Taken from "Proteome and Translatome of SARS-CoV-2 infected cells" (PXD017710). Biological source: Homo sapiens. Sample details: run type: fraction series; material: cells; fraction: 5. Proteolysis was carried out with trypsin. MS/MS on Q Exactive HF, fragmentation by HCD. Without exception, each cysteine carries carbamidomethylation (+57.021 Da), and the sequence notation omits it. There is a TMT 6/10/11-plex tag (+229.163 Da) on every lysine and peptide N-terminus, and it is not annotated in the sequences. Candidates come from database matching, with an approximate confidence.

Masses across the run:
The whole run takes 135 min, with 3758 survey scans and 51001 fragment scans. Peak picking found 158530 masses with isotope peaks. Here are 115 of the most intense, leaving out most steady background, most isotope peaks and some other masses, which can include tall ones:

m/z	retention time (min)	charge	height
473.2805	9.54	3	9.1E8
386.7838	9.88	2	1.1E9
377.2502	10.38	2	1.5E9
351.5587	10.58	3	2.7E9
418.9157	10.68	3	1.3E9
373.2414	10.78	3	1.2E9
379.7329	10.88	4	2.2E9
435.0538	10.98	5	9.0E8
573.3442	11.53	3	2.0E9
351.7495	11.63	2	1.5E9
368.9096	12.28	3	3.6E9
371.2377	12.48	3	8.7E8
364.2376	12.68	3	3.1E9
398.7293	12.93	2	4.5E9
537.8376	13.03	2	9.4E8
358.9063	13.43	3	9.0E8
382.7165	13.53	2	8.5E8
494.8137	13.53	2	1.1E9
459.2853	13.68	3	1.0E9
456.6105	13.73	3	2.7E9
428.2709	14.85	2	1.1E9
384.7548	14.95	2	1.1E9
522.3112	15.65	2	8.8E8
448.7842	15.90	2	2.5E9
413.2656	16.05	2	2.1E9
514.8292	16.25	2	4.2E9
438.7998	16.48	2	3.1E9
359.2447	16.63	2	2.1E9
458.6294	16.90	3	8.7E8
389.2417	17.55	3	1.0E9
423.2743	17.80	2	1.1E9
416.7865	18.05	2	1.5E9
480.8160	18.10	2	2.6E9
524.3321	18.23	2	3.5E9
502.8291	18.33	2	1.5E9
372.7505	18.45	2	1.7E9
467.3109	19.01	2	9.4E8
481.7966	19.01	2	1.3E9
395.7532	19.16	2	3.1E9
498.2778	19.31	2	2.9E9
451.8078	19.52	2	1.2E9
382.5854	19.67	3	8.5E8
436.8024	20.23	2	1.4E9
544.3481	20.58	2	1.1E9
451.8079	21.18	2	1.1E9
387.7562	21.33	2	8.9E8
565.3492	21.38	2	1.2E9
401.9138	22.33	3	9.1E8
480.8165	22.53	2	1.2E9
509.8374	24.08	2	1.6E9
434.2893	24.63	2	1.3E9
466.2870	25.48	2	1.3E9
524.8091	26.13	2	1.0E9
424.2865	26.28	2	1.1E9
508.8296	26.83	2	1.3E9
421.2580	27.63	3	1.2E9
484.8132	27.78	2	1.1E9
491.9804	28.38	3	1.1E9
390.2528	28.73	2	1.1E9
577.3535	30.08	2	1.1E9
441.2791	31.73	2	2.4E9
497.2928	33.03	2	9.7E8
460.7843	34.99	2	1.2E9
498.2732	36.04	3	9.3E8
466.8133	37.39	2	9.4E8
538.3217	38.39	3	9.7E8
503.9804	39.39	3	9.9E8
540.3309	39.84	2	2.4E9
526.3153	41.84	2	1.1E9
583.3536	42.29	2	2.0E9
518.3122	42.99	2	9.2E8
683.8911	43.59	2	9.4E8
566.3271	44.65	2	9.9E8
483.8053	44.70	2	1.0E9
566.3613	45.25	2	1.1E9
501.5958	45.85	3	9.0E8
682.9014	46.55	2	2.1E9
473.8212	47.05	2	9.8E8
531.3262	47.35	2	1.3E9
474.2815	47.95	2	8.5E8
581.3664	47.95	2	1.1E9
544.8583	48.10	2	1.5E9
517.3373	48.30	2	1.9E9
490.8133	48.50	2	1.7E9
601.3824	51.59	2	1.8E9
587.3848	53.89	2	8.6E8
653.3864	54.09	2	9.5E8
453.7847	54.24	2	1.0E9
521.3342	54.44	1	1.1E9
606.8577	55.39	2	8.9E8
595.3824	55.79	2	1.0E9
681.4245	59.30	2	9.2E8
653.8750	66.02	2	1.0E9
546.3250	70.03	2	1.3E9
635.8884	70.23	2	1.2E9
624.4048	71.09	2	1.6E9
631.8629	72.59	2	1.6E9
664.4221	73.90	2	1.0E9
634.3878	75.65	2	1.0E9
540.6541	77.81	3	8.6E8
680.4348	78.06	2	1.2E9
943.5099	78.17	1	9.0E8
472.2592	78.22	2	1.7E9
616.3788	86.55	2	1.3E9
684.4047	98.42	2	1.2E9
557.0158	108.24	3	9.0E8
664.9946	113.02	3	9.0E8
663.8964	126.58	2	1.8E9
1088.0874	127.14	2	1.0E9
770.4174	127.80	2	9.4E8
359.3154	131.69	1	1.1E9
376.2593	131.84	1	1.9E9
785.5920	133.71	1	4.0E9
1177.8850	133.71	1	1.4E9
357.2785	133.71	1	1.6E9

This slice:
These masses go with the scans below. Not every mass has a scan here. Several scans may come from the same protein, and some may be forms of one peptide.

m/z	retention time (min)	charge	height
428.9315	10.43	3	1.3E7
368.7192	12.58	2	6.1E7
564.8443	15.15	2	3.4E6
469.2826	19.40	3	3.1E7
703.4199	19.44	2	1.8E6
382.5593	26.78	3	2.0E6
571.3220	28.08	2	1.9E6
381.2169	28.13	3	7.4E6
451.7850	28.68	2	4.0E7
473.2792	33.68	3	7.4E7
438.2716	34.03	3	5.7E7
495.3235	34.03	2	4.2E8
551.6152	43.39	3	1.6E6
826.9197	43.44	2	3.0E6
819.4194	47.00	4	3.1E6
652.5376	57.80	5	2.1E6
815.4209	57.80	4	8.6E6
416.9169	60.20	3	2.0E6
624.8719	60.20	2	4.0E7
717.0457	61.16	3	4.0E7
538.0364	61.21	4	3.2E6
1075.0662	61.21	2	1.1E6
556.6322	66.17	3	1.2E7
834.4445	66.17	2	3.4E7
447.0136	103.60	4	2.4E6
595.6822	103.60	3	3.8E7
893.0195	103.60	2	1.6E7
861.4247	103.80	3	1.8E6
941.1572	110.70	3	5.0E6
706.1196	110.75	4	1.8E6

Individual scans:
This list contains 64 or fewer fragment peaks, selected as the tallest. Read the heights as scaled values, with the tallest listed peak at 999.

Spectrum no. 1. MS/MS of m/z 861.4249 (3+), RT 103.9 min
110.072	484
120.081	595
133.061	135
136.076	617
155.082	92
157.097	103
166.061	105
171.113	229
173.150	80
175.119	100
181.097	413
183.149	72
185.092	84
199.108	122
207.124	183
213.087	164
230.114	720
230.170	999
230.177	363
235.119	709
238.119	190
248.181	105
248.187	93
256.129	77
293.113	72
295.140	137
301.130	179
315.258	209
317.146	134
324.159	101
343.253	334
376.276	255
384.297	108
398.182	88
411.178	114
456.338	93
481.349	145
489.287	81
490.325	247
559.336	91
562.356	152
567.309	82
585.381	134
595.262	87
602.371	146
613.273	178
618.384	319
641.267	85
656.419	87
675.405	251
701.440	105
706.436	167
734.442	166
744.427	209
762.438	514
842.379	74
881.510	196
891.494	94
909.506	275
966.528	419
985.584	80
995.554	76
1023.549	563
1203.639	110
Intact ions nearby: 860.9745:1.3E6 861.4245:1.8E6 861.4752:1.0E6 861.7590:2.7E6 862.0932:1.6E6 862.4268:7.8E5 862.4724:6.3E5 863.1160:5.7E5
Putative peptide: IFQGSFGGPTLYENPHYQSPN (0.99)
Source protein: Ribosome biogenesis protein BRX1 homolog (BRIX1, Q8TDN6)
Assigned peaks:
- imm(H), 110.072
- imm(F), 120.081
- y1, 133.061
- imm(Y), 136.076
- GP internal, 155.082
- SP-CO internal, 157.097
- PT-CO internal, 171.113
- PT-H2O internal, 181.097
- SP internal, 185.092
- PT internal, 199.108
- PH-CO internal, 207.124
- y2-NH3, 213.087
- y2, 230.114
- whole tag, 230.170
- PH internal, 235.119
- GPT-H2O internal, 238.119
- GPT internal, 256.129
- YE internal, 293.113
- HY internal, 301.130
- a1, 315.258
- y3, 317.146
- b1, 343.253
- PHY internal, 398.182
- b2, 490.325
- PHYQS internal, 613.273
- b3, 618.384
- b4, 675.405
- a5, 734.442
- b5-H2O, 744.427
- b5, 762.438
- y7, 842.379
- a6, 881.510
- b6-H2O, 891.494
- b6, 909.506
- b7, 966.528
- a8, 995.554
- b8, 1023.549
- b10-H2O, 1203.639

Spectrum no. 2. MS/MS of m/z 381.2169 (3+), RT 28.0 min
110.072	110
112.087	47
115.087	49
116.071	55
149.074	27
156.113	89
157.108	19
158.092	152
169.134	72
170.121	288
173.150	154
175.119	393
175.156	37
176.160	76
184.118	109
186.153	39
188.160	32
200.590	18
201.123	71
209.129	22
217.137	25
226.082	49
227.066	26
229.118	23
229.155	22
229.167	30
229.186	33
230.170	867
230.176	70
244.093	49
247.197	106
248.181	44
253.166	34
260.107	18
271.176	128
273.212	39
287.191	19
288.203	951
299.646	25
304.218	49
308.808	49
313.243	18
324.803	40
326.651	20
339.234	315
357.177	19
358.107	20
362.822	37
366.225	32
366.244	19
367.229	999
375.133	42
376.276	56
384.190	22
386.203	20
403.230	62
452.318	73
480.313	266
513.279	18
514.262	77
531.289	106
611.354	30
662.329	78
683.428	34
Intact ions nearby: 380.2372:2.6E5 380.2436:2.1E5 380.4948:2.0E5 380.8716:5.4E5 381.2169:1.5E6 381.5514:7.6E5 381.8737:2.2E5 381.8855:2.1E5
Putative peptide: HLMQDLR (0.99)
Source protein: Ribosome biogenesis protein BRX1 homolog (BRIX1, Q8TDN6)
Assigned peaks:
- imm(H), 110.072
- imm(R-NH3), 112.087
- y1-H2O, 157.108
- y1-NH3, 158.092
- y1, 175.119
- b1(2+), 184.118
- DL-CO internal, 201.123
- DL internal, 229.118
- whole tag, 230.170
- QD internal, 244.093
- MQ internal, 260.107
- y2-NH3, 271.176
- y2, 288.203
- a1, 339.234
- QDL internal, 357.177
- b1, 367.229
- MQD internal, 375.133
- y3-NH3, 386.203
- y3, 403.230
- a2, 452.318
- b2, 480.313
- y4-H2O, 513.279
- y4-NH3, 514.262
- y4, 531.289
- b3, 611.354
- y5, 662.329

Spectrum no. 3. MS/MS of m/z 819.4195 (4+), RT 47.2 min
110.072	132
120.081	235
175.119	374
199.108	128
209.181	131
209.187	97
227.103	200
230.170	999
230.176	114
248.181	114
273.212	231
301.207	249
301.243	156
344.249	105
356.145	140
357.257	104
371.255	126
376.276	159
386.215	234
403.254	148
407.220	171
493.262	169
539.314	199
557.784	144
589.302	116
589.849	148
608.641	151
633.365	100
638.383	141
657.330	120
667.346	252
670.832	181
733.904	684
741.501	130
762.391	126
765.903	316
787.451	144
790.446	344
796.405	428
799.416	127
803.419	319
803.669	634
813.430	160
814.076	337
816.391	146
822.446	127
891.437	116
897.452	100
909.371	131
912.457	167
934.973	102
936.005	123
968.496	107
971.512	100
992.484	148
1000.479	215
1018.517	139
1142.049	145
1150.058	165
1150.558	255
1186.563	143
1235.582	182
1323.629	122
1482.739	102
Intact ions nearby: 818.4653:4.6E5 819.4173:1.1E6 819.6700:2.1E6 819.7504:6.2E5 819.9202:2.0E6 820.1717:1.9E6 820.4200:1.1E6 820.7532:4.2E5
Putative peptide: AM[+15.9949]KPPGGESSNLFGSPEEATPSSRPNR (0.90)
Source protein: Jupiter microtubule associated homolog 2 (JPT2, Q9H910)
Assigned peaks:
- imm(F), 120.081
- y1, 175.119
- whole tag, 230.170
- a1, 273.212
- b1, 301.207
- PEE internal, 356.145
- y3, 386.215
- b3(2+), 403.254
- y7(2+), 407.220
- y9(2+), 493.262
- y10(2+), 557.784
- y12(2+), 670.832
- b3-CH4SO, 741.501
- b11(2+), 765.903
- y7-NH3, 796.405
- precursor-CH4SO(4+), 803.419
- precursor-CH4SO(4+) 13C, 803.669
- y7, 813.430
- y15(2+), 816.391
- b12(2+), 822.446
- y8-NH3, 897.452
- y9-NH3, 968.496
- y24(2+), 1235.582
- y12-NH3, 1323.629

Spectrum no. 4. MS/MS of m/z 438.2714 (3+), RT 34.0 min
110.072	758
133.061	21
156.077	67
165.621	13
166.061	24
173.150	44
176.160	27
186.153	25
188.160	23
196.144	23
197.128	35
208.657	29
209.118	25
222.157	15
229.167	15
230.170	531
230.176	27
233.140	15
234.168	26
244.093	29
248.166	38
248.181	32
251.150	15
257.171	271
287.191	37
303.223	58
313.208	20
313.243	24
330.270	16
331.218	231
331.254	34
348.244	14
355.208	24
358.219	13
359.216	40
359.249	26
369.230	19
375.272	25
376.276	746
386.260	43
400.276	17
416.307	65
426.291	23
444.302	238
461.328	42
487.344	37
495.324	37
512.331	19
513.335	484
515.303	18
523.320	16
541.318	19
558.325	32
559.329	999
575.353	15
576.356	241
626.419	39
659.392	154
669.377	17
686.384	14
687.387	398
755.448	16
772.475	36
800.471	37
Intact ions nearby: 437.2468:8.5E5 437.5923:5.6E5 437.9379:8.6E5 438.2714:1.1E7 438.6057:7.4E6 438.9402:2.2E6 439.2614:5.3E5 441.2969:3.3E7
Putative peptide: TIDQIHK (0.99)
Source protein: Eukaryotic translation initiation factor 4 gamma 1 (EIF4G1, Q04637)
Assigned peaks:
- imm(H), 110.072
- whole tag, 230.170
- DQ internal, 244.093
- IH internal, 251.150
- y2(2+), 257.171
- a1, 303.223
- b1, 331.218
- y1-NH3, 359.249
- y4-NH3(2+), 369.230
- y1, 376.276
- a2, 416.307
- b2-H2O, 426.291
- b2, 444.302
- y2-H2O, 495.324
- y2, 513.335
- b3-H2O, 541.318
- b3, 559.329
- y3, 626.419
- a4, 659.392
- b4-H2O, 669.377
- b4, 687.387
- a5, 772.475
- b5, 800.471

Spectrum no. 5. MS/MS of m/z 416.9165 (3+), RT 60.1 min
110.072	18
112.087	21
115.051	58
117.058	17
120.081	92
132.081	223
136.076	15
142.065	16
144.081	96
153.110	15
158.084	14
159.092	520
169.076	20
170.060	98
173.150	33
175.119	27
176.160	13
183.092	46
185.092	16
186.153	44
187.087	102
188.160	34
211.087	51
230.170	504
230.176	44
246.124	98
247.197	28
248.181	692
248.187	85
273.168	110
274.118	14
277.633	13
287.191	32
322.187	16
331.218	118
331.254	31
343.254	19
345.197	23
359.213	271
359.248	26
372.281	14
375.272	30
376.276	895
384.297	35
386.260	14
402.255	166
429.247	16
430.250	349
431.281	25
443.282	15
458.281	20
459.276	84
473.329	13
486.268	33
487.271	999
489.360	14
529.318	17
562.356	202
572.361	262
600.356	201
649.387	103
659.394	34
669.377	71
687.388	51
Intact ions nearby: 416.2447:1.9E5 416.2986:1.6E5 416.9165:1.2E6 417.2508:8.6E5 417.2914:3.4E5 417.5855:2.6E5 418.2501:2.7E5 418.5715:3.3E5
Putative peptide: EAGLSWK (0.99)
Source protein: Eukaryotic translation initiation factor 4 gamma 1 (EIF4G1, Q04637)
Assigned peaks:
- imm(W), 159.092
- whole tag, 230.170
- SW-CO internal, 246.124
- y2-NH3(2+), 273.168
- SW internal, 274.118
- a1, 331.218
- b1, 359.213
- y1-NH3, 359.248
- y1, 376.276
- a2, 402.255
- b2, 430.250
- a3, 459.276
- b3, 487.271
- y2, 562.356
- a4, 572.361
- b4, 600.356
- y3, 649.387
- a5, 659.394
- b5-H2O, 669.377
- b5, 687.388

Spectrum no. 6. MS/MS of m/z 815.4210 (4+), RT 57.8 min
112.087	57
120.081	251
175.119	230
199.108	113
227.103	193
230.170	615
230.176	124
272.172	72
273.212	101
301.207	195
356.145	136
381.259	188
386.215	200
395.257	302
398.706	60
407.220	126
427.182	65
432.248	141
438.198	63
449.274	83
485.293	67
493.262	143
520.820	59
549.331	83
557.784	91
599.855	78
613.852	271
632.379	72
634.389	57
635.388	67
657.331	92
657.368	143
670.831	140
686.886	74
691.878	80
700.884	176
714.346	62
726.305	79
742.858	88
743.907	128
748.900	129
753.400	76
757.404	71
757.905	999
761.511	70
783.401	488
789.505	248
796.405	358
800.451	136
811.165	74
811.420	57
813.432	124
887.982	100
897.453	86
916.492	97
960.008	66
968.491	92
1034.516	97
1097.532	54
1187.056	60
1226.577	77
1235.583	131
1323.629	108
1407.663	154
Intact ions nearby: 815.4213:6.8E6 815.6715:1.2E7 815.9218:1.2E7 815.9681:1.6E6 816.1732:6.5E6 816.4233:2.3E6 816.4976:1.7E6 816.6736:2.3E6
Relative to scan 3, the neutral mass is about 15.99 Da lighter. Recurring here: that scan's y1, y3, y7, y7(2+), y9(2+), y10(2+), y12(2+) and y24(2+). Moved by the same mass, divided by the ion's charge: scan 3's b3(2+) to 395.257, b11(2+) to 757.905.
Putative peptide: AMKPPGGESSNLFGSPEEATPSSRPNR (0.99)
Source protein: Jupiter microtubule associated homolog 2 (JPT2, Q9H910)
Assigned peaks:
- imm(R-NH3), 112.087
- imm(F), 120.081
- y1, 175.119
- TP internal, 199.108
- PE internal, 227.103
- whole tag, 230.170
- a1, 273.212
- b1, 301.207
- PEE internal, 356.145
- y3, 386.215
- b3(2+), 395.257
- y7-NH3(2+), 398.706
- y7(2+), 407.220
- PEEA internal, 427.182
- b2, 432.248
- PPGGE internal, 438.198
- y9(2+), 493.262
- b6(2+), 520.820
- b7(2+), 549.331
- y10(2+), 557.784
- b8(2+), 613.852
- b9(2+), 657.368
- y12(2+), 670.831
- b10-H2O(2+), 691.878
- b10(2+), 700.884
- y13(2+), 714.346
- y14(2+), 742.858
- b11-H2O(2+), 748.900
- b11(2+), 757.905
- a3, 761.511
- b3, 789.505
- y7-NH3, 796.405
- precursor-NH3(4+), 811.165
- precursor-NH3(4+) 13C, 811.420
- y7, 813.432
- b13(2+), 887.982
- y8-NH3, 897.453
- b14(2+), 916.492
- b15(2+), 960.008
- y9-NH3, 968.491
- y10-NH3, 1097.532
- y23(2+), 1187.056
- y11-NH3, 1226.577
- y24(2+), 1235.583
- y12-NH3, 1323.629

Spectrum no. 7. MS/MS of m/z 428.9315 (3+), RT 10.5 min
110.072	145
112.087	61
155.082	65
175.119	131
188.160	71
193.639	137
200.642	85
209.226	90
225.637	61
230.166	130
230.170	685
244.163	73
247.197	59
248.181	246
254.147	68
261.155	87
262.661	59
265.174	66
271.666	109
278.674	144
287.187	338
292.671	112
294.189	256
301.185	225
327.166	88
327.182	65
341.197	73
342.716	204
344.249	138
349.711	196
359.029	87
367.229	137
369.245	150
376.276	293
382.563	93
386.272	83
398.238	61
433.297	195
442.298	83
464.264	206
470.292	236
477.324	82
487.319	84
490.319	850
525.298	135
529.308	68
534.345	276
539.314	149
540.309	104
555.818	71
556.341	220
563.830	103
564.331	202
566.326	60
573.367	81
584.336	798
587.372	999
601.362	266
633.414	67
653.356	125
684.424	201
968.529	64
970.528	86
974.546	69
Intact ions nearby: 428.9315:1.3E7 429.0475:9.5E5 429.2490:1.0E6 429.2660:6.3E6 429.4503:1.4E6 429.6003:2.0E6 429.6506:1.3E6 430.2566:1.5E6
Putative peptide: RTNPPGGK (0.99)
Source protein: Jupiter microtubule associated homolog 2 (JPT2, Q9H910)
Assigned peaks:
- imm(R-NH3), 112.087
- PG internal, 155.082
- b1(2+), 193.639
- whole tag, 230.170
- b2(2+), 244.163
- b3-NH3(2+), 292.671
- y4(2+), 294.189
- b3(2+), 301.185
- b4-NH3(2+), 341.197
- y5(2+), 342.716
- b4(2+), 349.711
- y1, 376.276
- b1, 386.272
- b5(2+), 398.238
- y2, 433.297
- b2-NH3, 470.292
- b2, 487.319
- y3, 490.319
- a3, 573.367
- b3-NH3, 584.336
- y4, 587.372
- b3, 601.362
- y5, 684.424

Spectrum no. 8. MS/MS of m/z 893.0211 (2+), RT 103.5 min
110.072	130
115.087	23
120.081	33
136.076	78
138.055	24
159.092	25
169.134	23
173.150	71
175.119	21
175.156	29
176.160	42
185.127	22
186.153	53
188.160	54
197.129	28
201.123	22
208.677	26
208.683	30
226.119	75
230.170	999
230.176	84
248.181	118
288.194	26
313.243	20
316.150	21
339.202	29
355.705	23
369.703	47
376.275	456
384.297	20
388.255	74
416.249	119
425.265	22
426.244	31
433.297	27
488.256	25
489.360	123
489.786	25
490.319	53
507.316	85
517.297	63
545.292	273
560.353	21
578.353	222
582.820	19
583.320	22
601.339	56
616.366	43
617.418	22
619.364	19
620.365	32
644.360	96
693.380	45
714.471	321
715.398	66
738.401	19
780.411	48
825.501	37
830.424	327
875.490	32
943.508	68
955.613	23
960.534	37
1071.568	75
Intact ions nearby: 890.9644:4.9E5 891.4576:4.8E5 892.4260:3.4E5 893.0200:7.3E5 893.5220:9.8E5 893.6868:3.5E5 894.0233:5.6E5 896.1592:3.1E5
Putative peptide: WEVADLQPQLK (0.99)
Source protein: Cytochrome b-c1 complex subunit 2, mitochondrial (UQCRC2, P22695)
Assigned peaks:
- imm(W), 159.092
- QP internal, 226.119
- whole tag, 230.170
- LQP internal, 339.202
- y1, 376.275
- a1, 388.255
- b1, 416.249
- y2, 489.360
- a2, 517.297
- b2, 545.292
- a3, 616.366
- y3, 617.418
- b3, 644.360
- y4, 714.471
- b4, 715.398
- y5-NH3, 825.501
- b5, 830.424
- b6, 943.508
- y6, 955.613
- b7, 1071.568

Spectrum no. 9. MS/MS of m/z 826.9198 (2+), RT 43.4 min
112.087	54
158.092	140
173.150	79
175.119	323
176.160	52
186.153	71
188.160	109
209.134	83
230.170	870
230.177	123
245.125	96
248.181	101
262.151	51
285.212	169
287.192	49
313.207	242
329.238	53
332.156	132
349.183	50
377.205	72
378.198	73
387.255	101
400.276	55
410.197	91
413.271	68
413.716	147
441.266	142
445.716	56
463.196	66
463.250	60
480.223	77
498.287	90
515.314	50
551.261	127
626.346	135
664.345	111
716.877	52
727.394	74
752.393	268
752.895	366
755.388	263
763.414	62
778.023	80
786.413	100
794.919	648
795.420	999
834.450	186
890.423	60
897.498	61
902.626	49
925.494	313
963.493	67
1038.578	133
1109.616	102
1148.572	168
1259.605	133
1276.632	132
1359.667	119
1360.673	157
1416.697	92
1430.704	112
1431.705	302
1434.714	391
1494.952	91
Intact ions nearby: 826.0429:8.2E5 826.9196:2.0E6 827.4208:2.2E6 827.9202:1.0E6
Putative peptide: M[+15.9949]QGQEAVLAMSSR (0.99)
Source protein: Splicing factor 3B subunit 3 (SF3B3, Q15393)
Assigned peaks:
- imm(R-NH3), 112.087
- y1-NH3, 158.092
- y1, 175.119
- whole tag, 230.170
- y2-NH3, 245.125
- y2, 262.151
- y3-NH3, 332.156
- y3, 349.183
- b1, 377.205
- b2-CH4SO, 441.266
- y4-NH3, 463.196
- y4, 480.223
- b3-CH4SO, 498.287
- y5, 551.261
- b4-CH4SO, 626.346
- y6, 664.345
- b5-CH4SO, 755.388
- y7, 763.414
- precursor-CH4SO(2+), 794.919
- precursor-CH4SO(2+) 13C, 795.420
- y8, 834.450
- b6, 890.423
- b7-CH4SO, 925.494
- y9, 963.493
- b8-CH4SO, 1038.578
- b9-CH4SO, 1109.616
- y11, 1148.572
- y12-NH3, 1259.605
- y12, 1276.632

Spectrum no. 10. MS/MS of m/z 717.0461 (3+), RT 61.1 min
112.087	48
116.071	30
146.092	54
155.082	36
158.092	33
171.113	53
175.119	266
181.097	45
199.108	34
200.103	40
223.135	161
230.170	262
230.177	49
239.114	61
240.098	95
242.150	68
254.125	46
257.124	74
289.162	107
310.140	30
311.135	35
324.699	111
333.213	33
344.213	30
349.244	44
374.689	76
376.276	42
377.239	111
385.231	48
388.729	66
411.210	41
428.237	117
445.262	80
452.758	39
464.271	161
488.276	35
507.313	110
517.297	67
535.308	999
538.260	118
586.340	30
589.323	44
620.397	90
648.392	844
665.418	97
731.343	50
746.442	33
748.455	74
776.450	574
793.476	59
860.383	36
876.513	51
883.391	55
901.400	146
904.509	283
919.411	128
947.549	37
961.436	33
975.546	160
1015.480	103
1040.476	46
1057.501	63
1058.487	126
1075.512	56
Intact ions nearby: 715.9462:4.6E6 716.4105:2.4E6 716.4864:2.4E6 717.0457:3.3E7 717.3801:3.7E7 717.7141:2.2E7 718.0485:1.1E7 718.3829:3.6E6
Putative peptide: FSALQQAVPTESTDNRR (0.99)
Source protein: Eukaryotic translation initiation factor 4 gamma 1 (EIF4G1, Q04637)
Assigned peaks:
- imm(R-NH3), 112.087
- y1-NH3, 158.092
- AV internal, 171.113
- y1, 175.119
- PT-H2O internal, 181.097
- PT internal, 199.108
- QA internal, 200.103
- y3(2+), 223.135
- whole tag, 230.170
- LQ internal, 242.150
- QQ internal, 257.124
- a1, 349.244
- y6(2+), 374.689
- b1, 377.239
- y3-NH3, 428.237
- y3, 445.262
- b2, 464.271
- a3, 507.313
- b3-H2O, 517.297
- b3, 535.308
- y9(2+), 538.260
- a4, 620.397
- b4, 648.392
- y6-NH3, 731.343
- a5, 748.455
- b5, 776.450
- y7-NH3, 860.383
- a6, 876.513
- b6, 904.509
- a7, 947.549
- y8-NH3, 961.436
- b7, 975.546
- y9-H2O, 1057.501
- y9-NH3, 1058.487
- y9, 1075.512

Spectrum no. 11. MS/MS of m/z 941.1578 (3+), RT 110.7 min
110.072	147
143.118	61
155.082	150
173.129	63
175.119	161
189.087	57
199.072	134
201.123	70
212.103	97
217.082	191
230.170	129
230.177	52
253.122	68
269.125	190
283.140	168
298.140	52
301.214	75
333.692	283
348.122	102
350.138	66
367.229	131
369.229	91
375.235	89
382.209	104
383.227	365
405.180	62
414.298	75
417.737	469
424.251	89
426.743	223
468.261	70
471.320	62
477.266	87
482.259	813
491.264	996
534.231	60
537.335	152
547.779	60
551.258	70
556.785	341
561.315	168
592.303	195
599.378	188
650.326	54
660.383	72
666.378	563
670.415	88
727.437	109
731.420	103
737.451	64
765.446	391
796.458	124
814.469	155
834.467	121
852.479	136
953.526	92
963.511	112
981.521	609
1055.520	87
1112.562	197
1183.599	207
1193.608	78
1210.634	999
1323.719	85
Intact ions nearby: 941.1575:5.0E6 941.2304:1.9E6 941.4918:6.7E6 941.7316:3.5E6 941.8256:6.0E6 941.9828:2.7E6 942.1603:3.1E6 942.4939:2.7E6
Putative peptide: HGLEVSEMAVSELPGNPNAVWTVR (0.99)
Source protein: Splicing factor 3B subunit 3 (SF3B3, Q15393)
Assigned peaks:
- imm(H), 110.072
- PG internal, 155.082
- TV-CO internal, 173.129
- y1, 175.119
- SE-CO internal, 189.087
- SE-H2O internal, 199.072
- TV internal, 201.123
- NP internal, 212.103
- SE internal, 217.082
- whole tag, 230.170
- PGN internal, 269.125
- PNA internal, 283.140
- b4(2+), 333.692
- SEM internal, 348.122
- b1, 367.229
- y3, 375.235
- LPGN internal, 382.209
- b5(2+), 383.227
- b6-H2O(2+), 417.737
- b2, 424.251
- b6(2+), 426.743
- b7-H2O(2+), 482.259
- b7(2+), 491.264
- b3, 537.335
- b8-H2O(2+), 547.779
- PGNPNA internal, 551.258
- b8(2+), 556.785
- y4, 561.315
- b9(2+), 592.303
- y5, 660.383
- b4, 666.378
- y6, 731.420
- a5, 737.451
- b5, 765.446
- b6-H2O, 834.467
- b6, 852.479
- a7, 953.526
- b7-H2O, 963.511
- b7, 981.521
- b8, 1112.562
- b9, 1183.599
- y11-NH3, 1193.608
- y11, 1210.634
- y12, 1323.719

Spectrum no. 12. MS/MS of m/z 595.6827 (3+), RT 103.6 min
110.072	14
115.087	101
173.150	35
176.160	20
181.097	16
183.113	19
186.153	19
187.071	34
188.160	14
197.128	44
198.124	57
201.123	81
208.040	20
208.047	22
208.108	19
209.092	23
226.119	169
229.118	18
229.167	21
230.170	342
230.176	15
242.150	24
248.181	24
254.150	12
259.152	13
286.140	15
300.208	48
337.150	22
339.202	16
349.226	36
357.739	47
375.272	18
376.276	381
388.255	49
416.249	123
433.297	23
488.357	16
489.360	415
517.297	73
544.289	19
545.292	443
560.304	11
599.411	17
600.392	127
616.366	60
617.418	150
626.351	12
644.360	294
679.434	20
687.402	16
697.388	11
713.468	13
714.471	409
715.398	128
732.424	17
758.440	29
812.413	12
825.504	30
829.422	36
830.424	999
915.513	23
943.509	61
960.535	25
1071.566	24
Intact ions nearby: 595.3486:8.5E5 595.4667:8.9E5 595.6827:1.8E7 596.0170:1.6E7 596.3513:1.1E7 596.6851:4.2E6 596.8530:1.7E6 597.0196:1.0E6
Same neutral mass as scan 8, at another charge and at about the same time. Shared peaks include scan 8's b4, b5, b6, b7, y1, y2, y3 and y4.
Putative peptide: WEVADLQPQLK (0.99)
Source protein: Cytochrome b-c1 complex subunit 2, mitochondrial (UQCRC2, P22695)
Assigned peaks:
- AD internal, 187.071
- QP-CO internal, 198.124
- EV-CO internal, 201.123
- QP internal, 226.119
- EV internal, 229.118
- whole tag, 230.170
- LQ internal, 242.150
- VAD internal, 286.140
- LQP internal, 339.202
- y4-NH3(2+), 349.226
- y4(2+), 357.739
- y1, 376.276
- a1, 388.255
- b1, 416.249
- y2, 489.360
- a2, 517.297
- b2, 545.292
- y3-H2O, 599.411
- y3-NH3, 600.392
- a3, 616.366
- y3, 617.418
- b3-H2O, 626.351
- b3, 644.360
- a4, 687.402
- b4-H2O, 697.388
- y4, 714.471
- b4, 715.398
- b5-H2O, 812.413
- y5-NH3, 825.504
- b5, 830.424
- a6, 915.513
- b6, 943.509
- b7, 1071.566

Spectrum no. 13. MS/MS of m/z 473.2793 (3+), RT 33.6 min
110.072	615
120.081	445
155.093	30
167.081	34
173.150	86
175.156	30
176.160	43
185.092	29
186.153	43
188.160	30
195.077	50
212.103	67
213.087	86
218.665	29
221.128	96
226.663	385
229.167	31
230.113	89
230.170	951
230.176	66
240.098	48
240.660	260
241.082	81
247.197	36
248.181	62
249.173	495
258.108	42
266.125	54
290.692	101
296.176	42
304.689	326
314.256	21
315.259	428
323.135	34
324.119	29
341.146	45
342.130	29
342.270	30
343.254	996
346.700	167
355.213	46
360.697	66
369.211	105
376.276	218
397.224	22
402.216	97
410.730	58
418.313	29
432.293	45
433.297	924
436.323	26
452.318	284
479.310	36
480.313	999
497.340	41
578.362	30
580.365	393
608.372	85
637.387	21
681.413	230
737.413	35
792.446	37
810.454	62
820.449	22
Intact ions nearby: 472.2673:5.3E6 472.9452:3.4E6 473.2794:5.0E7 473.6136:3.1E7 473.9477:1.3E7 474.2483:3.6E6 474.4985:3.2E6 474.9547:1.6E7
Putative peptide: IHQETFGK (0.99)
Source protein: Splicing factor 3B subunit 3 (SF3B3, Q15393)
Assigned peaks:
- imm(H), 110.072
- imm(F), 120.081
- QE-CO internal, 230.113
- whole tag, 230.170
- QE-H2O internal, 240.098
- b2(2+), 240.660
- QE internal, 258.108
- HQ internal, 266.125
- b3-NH3(2+), 296.176
- b3(2+), 304.689
- a1, 315.259
- b1, 343.254
- b4-NH3(2+), 360.697
- b4(2+), 369.211
- y1, 376.276
- b5-H2O(2+), 410.730
- y2, 433.297
- a2, 452.318
- b2, 480.313
- y3, 580.365
- b3, 608.372
- y4, 681.413
- b4, 737.413
- y5-H2O, 792.446
- y5, 810.454
- b5-H2O, 820.449

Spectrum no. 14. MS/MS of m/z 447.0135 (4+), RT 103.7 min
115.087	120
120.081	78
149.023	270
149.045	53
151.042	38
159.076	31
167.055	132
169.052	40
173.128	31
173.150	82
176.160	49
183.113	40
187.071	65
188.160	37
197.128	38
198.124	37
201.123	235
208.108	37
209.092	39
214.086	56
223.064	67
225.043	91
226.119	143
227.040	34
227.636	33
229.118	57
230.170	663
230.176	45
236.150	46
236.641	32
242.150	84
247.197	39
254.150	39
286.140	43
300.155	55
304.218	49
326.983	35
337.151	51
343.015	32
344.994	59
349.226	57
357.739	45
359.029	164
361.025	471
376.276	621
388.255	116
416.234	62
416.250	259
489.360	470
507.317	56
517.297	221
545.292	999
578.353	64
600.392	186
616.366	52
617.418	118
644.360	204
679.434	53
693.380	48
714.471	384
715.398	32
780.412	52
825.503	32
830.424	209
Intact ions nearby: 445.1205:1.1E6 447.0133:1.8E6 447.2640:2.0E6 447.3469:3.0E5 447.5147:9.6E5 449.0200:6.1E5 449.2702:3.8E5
Same neutral mass as scan 12, at another charge and at about the same time. Recurring here: that scan's b3, b4, b5, y1, y2, y3, y4 and y4(2+).
Putative peptide: WEVADLQPQLK (0.99)
Source protein: Cytochrome b-c1 complex subunit 2, mitochondrial (UQCRC2, P22695)
Assigned peaks:
- AD-CO internal, 159.076
- AD internal, 187.071
- QP-CO internal, 198.124
- EV-CO internal, 201.123
- QP internal, 226.119
- EV internal, 229.118
- whole tag, 230.170
- LQ internal, 242.150
- VAD internal, 286.140
- EVA internal, 300.155
- y4-NH3(2+), 349.226
- y4(2+), 357.739
- y1, 376.276
- a1, 388.255
- b1, 416.250
- y2, 489.360
- a2, 517.297
- b2, 545.292
- y3-NH3, 600.392
- a3, 616.366
- y3, 617.418
- b3, 644.360
- y4, 714.471
- b4, 715.398
- y5-NH3, 825.503
- b5, 830.424

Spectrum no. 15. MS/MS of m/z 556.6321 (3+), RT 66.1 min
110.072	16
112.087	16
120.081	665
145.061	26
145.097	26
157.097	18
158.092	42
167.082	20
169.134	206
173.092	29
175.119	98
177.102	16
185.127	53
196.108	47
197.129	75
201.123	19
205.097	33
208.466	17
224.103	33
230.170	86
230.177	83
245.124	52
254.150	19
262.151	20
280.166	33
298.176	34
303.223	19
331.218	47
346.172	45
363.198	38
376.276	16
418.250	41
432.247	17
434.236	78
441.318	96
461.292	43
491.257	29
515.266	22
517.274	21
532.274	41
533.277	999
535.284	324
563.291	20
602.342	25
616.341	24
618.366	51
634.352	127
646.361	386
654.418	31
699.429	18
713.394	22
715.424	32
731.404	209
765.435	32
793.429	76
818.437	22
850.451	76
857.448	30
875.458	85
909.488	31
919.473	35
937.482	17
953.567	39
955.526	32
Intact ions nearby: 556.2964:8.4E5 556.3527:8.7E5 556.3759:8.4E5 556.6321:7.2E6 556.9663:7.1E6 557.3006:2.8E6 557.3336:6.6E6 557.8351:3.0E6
Putative peptide: TSDIFGSPVTATSR (0.99)
Source protein: Jupiter microtubule associated homolog 2 (JPT2, Q9H910)
Assigned peaks:
- imm(R-NH3), 112.087
- imm(F), 120.081
- GS internal, 145.061
- TA-CO internal, 145.097
- y1-NH3, 158.092
- PV-CO internal, 169.134
- TA internal, 173.092
- y1, 175.119
- FG-CO internal, 177.102
- PV internal, 197.129
- VT internal, 201.123
- FG internal, 205.097
- whole tag, 230.170
- y2-NH3, 245.124
- y2, 262.151
- PVT-H2O internal, 280.166
- PVT internal, 298.176
- a1, 303.223
- b1, 331.218
- y3-NH3, 346.172
- y3, 363.198
- b2, 418.250
- y4, 434.236
- b3-H2O, 515.266
- y5-H2O, 517.274
- b3, 533.277
- y5, 535.284
- y6-H2O, 616.341
- a4, 618.366
- y6, 634.352
- b4, 646.361
- y7-H2O, 713.394
- y7, 731.404
- a5, 765.435
- b5, 793.429
- y8, 818.437
- b6, 850.451
- y9-H2O, 857.448
- y9, 875.458
- a7, 909.488
- b7-H2O, 919.473
- b7, 937.482

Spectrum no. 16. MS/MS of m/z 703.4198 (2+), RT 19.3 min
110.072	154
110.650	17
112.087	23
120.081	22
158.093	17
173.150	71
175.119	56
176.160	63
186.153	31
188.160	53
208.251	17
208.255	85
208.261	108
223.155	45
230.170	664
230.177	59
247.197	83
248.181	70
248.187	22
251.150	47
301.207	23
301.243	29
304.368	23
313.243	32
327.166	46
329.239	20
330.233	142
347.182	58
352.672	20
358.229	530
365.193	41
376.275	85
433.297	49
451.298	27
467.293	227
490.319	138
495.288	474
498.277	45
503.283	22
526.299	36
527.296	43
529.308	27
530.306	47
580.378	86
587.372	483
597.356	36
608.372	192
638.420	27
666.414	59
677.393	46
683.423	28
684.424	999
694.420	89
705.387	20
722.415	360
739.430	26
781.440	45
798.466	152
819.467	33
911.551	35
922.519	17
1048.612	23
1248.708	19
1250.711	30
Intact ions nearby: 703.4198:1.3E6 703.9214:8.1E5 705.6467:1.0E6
Putative peptide: QHLNPPGGK (0.99)
Source protein: Jupiter microtubule associated homolog 2 (JPT2, Q9H910)
Assigned peaks:
- imm(H), 110.072
- HL-CO internal, 223.155
- whole tag, 230.170
- HL internal, 251.150
- a1, 330.233
- b1, 358.229
- HLN internal, 365.193
- y1, 376.275
- y2, 433.297
- a2, 467.293
- y3, 490.319
- b2, 495.288
- a3, 580.378
- y4, 587.372
- b3, 608.372
- y5, 684.424
- precursor-H2O(2+), 694.420
- b4-NH3, 705.387
- b4, 722.415
- y6-NH3, 781.440
- y6, 798.466
- b5, 819.467
- y7, 911.551
- y8, 1048.612

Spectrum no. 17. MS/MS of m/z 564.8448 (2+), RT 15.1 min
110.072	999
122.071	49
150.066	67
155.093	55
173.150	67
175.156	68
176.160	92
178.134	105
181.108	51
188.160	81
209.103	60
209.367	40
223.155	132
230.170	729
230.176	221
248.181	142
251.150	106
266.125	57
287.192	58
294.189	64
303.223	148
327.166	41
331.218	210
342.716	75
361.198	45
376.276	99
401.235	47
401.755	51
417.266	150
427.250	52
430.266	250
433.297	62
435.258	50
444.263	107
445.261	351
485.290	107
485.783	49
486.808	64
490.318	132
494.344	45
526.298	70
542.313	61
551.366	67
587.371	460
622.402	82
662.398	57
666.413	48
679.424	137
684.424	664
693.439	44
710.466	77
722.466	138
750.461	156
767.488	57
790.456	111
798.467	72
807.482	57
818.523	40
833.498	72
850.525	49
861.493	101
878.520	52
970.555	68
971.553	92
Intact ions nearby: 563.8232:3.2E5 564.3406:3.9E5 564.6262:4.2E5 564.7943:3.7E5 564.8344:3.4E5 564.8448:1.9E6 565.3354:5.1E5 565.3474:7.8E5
Compared with scan 7, the neutral mass is about 156.10 Da lighter. Recurring here: that scan's y1, y2, y3, y4, y4(2+), y5 and y5(2+). Moved by the same mass: that scan's b2 to 331.218 (b1 here), b3 to 445.261 (b2 here).
Putative peptide: TNPPGGK (0.99)
Source protein: Jupiter microtubule associated homolog 2 (JPT2, Q9H910)
Assigned peaks:
- whole tag, 230.170
- y4(2+), 294.189
- a1, 303.223
- b1, 331.218
- y5(2+), 342.716
- y1, 376.276
- a2, 417.266
- b2-H2O, 427.250
- y2, 433.297
- b2, 445.261
- y3, 490.318
- b3, 542.313
- y4, 587.371
- y5, 684.424
- y6, 798.467

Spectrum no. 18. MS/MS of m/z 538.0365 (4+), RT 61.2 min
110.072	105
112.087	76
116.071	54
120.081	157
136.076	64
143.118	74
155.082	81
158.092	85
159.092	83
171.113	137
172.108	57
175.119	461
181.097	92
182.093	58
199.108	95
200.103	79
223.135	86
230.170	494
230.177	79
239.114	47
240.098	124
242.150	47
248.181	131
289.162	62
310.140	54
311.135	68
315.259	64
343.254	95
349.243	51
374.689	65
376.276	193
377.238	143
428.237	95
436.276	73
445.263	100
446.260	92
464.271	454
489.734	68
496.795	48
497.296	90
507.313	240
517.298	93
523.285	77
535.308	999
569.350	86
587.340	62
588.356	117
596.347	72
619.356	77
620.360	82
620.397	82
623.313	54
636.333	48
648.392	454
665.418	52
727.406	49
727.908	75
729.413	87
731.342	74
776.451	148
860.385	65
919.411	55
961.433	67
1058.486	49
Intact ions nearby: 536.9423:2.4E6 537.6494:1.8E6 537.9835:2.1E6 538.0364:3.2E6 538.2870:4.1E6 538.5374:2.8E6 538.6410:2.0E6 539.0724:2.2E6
Same neutral mass as scan 10, in a different charge state and at about the same time. Recurring here: scan 10's b2, b3, b4, b5, y1, y3, y3(2+) and y6(2+).
Putative peptide: FSALQQAVPTESTDNRR (0.99)
Source protein: Eukaryotic translation initiation factor 4 gamma 1 (EIF4G1, Q04637)
Assigned peaks:
- imm(R-NH3), 112.087
- imm(F), 120.081
- AV-CO internal, 143.118
- y1-NH3, 158.092
- AV internal, 171.113
- QA-CO internal, 172.108
- y1, 175.119
- PT-H2O internal, 181.097
- PT internal, 199.108
- QA internal, 200.103
- y3(2+), 223.135
- whole tag, 230.170
- LQ internal, 242.150
- a1, 349.243
- y6(2+), 374.689
- b1, 377.238
- y3-NH3, 428.237
- a2, 436.276
- y3, 445.263
- b2-H2O, 446.260
- b2, 464.271
- y8(2+), 489.734
- a3, 507.313
- b3-H2O, 517.298
- b3, 535.308
- a4, 620.397
- y11(2+), 623.313
- b4, 648.392
- y6-NH3, 731.342
- b5, 776.451
- y7-NH3, 860.385
- y8-NH3, 961.433
- y9-NH3, 1058.486

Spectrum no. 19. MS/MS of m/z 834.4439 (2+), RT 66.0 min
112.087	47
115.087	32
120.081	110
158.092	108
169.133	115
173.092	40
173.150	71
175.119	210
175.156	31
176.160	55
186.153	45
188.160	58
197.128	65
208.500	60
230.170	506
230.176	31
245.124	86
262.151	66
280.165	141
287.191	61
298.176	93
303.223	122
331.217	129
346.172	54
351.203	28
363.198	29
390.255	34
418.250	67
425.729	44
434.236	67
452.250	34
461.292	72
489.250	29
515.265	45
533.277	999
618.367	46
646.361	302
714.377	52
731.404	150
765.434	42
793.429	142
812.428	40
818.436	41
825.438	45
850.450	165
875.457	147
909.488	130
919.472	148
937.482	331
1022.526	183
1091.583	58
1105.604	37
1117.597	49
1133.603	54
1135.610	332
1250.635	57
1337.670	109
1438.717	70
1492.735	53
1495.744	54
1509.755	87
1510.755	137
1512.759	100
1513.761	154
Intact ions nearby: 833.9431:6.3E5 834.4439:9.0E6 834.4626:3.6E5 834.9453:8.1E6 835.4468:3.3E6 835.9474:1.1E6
The same neutral mass as scan 15, at another charge and at about the same time. Shared peaks include scan 15's b7, y1, y2, y3, y4, y7, y8 and y9.
Putative peptide: TSDIFGSPVTATSR (0.99)
Source protein: Jupiter microtubule associated homolog 2 (JPT2, Q9H910)
Assigned peaks:
- imm(R-NH3), 112.087
- imm(F), 120.081
- y1-NH3, 158.092
- PV-CO internal, 169.133
- TA internal, 173.092
- y1, 175.119
- PV internal, 197.128
- whole tag, 230.170
- y2-NH3, 245.124
- y2, 262.151
- PVT-H2O internal, 280.165
- PVT internal, 298.176
- a1, 303.223
- b1, 331.217
- y3-NH3, 346.172
- y3, 363.198
- a2, 390.255
- b2, 418.250
- y4, 434.236
- b3-H2O, 515.265
- b3, 533.277
- a4, 618.367
- b4, 646.361
- y7-NH3, 714.377
- y7, 731.404
- a5, 765.434
- b5, 793.429
- y8, 818.436
- precursor-H2O(2+), 825.438
- b6, 850.450
- y9, 875.457
- a7, 909.488
- b7-H2O, 919.472
- b7, 937.482
- y10, 1022.526
- a9, 1105.604
- y11-H2O, 1117.597
- b9, 1133.603
- y11, 1135.610
- y12, 1250.635
- y13, 1337.670

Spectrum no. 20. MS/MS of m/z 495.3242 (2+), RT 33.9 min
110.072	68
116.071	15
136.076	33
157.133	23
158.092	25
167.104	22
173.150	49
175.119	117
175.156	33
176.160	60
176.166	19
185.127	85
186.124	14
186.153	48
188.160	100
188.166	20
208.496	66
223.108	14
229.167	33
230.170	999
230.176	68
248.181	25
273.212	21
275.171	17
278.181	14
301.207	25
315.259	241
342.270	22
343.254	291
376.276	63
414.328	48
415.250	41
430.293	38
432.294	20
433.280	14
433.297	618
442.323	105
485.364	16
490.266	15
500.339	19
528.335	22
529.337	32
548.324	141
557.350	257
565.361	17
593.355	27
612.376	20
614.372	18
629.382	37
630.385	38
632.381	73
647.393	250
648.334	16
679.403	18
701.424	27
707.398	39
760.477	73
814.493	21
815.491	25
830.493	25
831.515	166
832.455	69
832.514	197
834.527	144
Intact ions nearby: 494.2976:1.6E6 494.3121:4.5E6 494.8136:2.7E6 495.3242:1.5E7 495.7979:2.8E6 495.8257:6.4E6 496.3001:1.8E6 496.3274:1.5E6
Putative peptide: unassigned

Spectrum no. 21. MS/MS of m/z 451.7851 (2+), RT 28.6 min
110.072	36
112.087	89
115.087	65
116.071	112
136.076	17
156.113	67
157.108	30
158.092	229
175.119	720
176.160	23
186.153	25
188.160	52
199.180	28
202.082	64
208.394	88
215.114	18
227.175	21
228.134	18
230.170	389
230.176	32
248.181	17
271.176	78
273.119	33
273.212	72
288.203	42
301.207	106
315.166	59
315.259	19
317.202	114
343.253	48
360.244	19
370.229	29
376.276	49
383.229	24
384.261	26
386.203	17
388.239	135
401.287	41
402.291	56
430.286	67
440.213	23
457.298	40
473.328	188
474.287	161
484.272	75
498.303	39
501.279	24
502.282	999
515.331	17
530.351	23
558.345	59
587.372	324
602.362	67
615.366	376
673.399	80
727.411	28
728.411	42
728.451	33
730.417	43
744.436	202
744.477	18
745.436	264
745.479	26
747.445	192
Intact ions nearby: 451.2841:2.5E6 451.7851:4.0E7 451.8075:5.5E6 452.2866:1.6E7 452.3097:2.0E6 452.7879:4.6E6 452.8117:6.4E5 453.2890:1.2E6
Putative peptide: SAGGLLR (0.45) or SAGGLIR (0.45)
Leucine and isoleucine cannot be told apart here.
Source protein: Zinc finger protein 112 (ZNF112, Q9UJU3) (or a close relative)
Assigned peaks, taking the likeliest candidate:
- imm(R-NH3), 112.087
- y1-H2O, 157.108
- y1-NH3, 158.092
- y1, 175.119
- LL-CO internal, 199.180
- LL internal, 227.175
- GGL internal, 228.134
- whole tag, 230.170
- y2-NH3, 271.176
- y2, 288.203
- b1, 317.202
- a2, 360.244
- b2-H2O, 370.229
- y3-NH3, 384.261
- b2, 388.239
- y3, 401.287
- a4, 474.287
- b4-H2O, 484.272
- y5-NH3, 498.303
- b4, 502.282
- y5, 515.331
- a5, 587.372
- b5, 615.366
- b6, 728.451

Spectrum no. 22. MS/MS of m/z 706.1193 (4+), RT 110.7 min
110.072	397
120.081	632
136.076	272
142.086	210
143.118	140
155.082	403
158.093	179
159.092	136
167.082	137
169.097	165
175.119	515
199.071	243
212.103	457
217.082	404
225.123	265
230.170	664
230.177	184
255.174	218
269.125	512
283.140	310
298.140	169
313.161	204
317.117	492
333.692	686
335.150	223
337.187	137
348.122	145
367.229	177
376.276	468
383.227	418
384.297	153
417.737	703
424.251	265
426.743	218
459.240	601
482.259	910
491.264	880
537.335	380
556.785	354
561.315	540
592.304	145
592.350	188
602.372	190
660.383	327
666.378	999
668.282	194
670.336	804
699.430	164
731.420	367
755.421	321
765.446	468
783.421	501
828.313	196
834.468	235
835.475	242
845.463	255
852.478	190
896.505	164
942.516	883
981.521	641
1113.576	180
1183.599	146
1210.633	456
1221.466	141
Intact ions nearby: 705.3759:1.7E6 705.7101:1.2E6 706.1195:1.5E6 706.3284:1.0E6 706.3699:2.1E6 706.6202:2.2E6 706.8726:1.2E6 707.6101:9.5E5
Same neutral mass as scan 11, in a different charge state and at about the same time. Shared peaks include that scan's b8(2+), b9, b9(2+), y1, y4, y5, y6 and y11.
Putative peptide: HGLEVSEMAVSELPGNPNAVWTVR (0.99)
Source protein: Splicing factor 3B subunit 3 (SF3B3, Q15393)
Assigned peaks:
- imm(H), 110.072
- PG internal, 155.082
- y1-NH3, 158.093
- imm(W), 159.092
- y1, 175.119
- SE-H2O internal, 199.071
- NP internal, 212.103
- SE internal, 217.082
- whole tag, 230.170
- PGN internal, 269.125
- PNA internal, 283.140
- b4(2+), 333.692
- SEM internal, 348.122
- b1, 367.229
- b5(2+), 383.227
- b6-H2O(2+), 417.737
- b2, 424.251
- b6(2+), 426.743
- b7-H2O(2+), 482.259
- b7(2+), 491.264
- b3, 537.335
- b8(2+), 556.785
- y4, 561.315
- b9(2+), 592.304
- y5, 660.383
- b4, 666.378
- y6, 731.420
- b5, 765.446
- b6-H2O, 834.468
- b6-H2O 13C, 835.475
- y7, 845.463
- b6, 852.478
- y8, 942.516
- b7, 981.521
- y10, 1113.576
- b9, 1183.599
- y11, 1210.633

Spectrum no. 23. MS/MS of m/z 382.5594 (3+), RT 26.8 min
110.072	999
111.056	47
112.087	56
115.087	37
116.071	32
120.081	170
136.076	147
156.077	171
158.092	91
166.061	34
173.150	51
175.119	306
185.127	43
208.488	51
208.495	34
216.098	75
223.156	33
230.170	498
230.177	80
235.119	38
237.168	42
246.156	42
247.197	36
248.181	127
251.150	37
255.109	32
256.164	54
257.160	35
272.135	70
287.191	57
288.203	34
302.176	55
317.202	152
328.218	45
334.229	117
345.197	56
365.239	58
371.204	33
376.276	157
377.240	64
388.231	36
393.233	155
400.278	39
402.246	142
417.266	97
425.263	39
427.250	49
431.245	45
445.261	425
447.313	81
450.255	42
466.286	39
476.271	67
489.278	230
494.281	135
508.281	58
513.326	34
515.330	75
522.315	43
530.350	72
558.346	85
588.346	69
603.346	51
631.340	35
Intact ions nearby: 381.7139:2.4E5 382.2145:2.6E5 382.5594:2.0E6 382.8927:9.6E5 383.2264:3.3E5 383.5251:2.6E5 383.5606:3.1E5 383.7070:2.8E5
Putative peptide: YTHILNR (0.90)
Source protein: tRNA pseudouridine(38/39) synthase (PUS3, Q9BZE2)
Assigned peaks:
- imm(H), 110.072
- imm(R-NH3), 112.087
- imm(Y), 136.076
- y1-NH3, 158.092
- y1, 175.119
- whole tag, 230.170
- y2-NH3, 272.135
- a1, 365.239
- b1, 393.233
- y3, 402.246
- a2, 466.286
- b2-H2O, 476.271
- b2, 494.281
- y4, 515.330
- a3, 603.346
- b3, 631.340

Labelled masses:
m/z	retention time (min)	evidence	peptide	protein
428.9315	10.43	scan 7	RTNPPGGK	JPT2
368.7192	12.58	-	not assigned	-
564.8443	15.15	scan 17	TNPPGGK	JPT2
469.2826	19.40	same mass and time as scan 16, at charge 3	QHLNPPGGK	JPT2
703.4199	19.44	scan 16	QHLNPPGGK	JPT2
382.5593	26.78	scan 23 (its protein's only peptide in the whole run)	YTHILNR	PUS3 (rests on one peptide)
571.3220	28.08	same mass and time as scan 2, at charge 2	HLMQDLR	BRIX1
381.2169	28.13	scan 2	HLMQDLR	BRIX1
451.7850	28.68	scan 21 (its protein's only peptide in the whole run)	SAGGLLR (I or L uncertain)	ZNF112 (or a close relative) (rests on one peptide)
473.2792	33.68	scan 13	IHQETFGK	SF3B3
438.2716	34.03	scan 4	TIDQIHK	EIF4G1
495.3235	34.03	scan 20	not assigned	-
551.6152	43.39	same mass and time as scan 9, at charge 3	M[+15.9949]QGQEAVLAMSSR	SF3B3
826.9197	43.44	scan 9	M[+15.9949]QGQEAVLAMSSR	SF3B3
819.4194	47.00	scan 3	AM[+15.9949]KPPGGESSNLFGSPEEATPSSRPNR	JPT2
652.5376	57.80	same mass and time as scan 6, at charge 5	AMKPPGGESSNLFGSPEEATPSSRPNR	JPT2
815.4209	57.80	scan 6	AMKPPGGESSNLFGSPEEATPSSRPNR	JPT2
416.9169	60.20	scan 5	EAGLSWK	EIF4G1
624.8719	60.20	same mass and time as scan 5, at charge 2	EAGLSWK	EIF4G1
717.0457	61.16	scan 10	FSALQQAVPTESTDNRR	EIF4G1
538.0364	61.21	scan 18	FSALQQAVPTESTDNRR	EIF4G1
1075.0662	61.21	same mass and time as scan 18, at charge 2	FSALQQAVPTESTDNRR	EIF4G1
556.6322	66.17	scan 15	TSDIFGSPVTATSR	JPT2
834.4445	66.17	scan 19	TSDIFGSPVTATSR	JPT2
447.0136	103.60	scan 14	WEVADLQPQLK	UQCRC2
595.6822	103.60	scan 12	WEVADLQPQLK	UQCRC2
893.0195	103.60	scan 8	WEVADLQPQLK	UQCRC2
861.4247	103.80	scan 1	IFQGSFGGPTLYENPHYQSPN	BRIX1
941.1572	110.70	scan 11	HGLEVSEMAVSELPGNPNAVWTVR	SF3B3
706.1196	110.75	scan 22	HGLEVSEMAVSELPGNPNAVWTVR	SF3B3

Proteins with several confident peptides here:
- Scans 1 and 2: 2 peptides of Ribosome biogenesis protein BRX1 homolog (BRIX1, Q8TDN6). These scans cover residues 76-82 and 243-263 of its 353 residues.
- Scans 3, 6, 7, 15, 16, 17 and 19: 5 peptides of Jupiter microtubule associated homolog 2 (JPT2, Q9H910). These scans cover residues 16-42, 60-67 and 82-104 of its 190 residues.
- Scans 4, 5, 10 and 18: 3 peptides of Eukaryotic translation initiation factor 4 gamma 1 (EIF4G1, Q04637). These scans cover residues 1001-1007, 1123-1139 and 1398-1404 of its 1599 residues.
- Scans 9, 11, 13 and 22: 3 peptides of Splicing factor 3B subunit 3 (SF3B3, Q15393). These scans cover residues 102-109, 440-463 and 706-718 of its 1217 residues.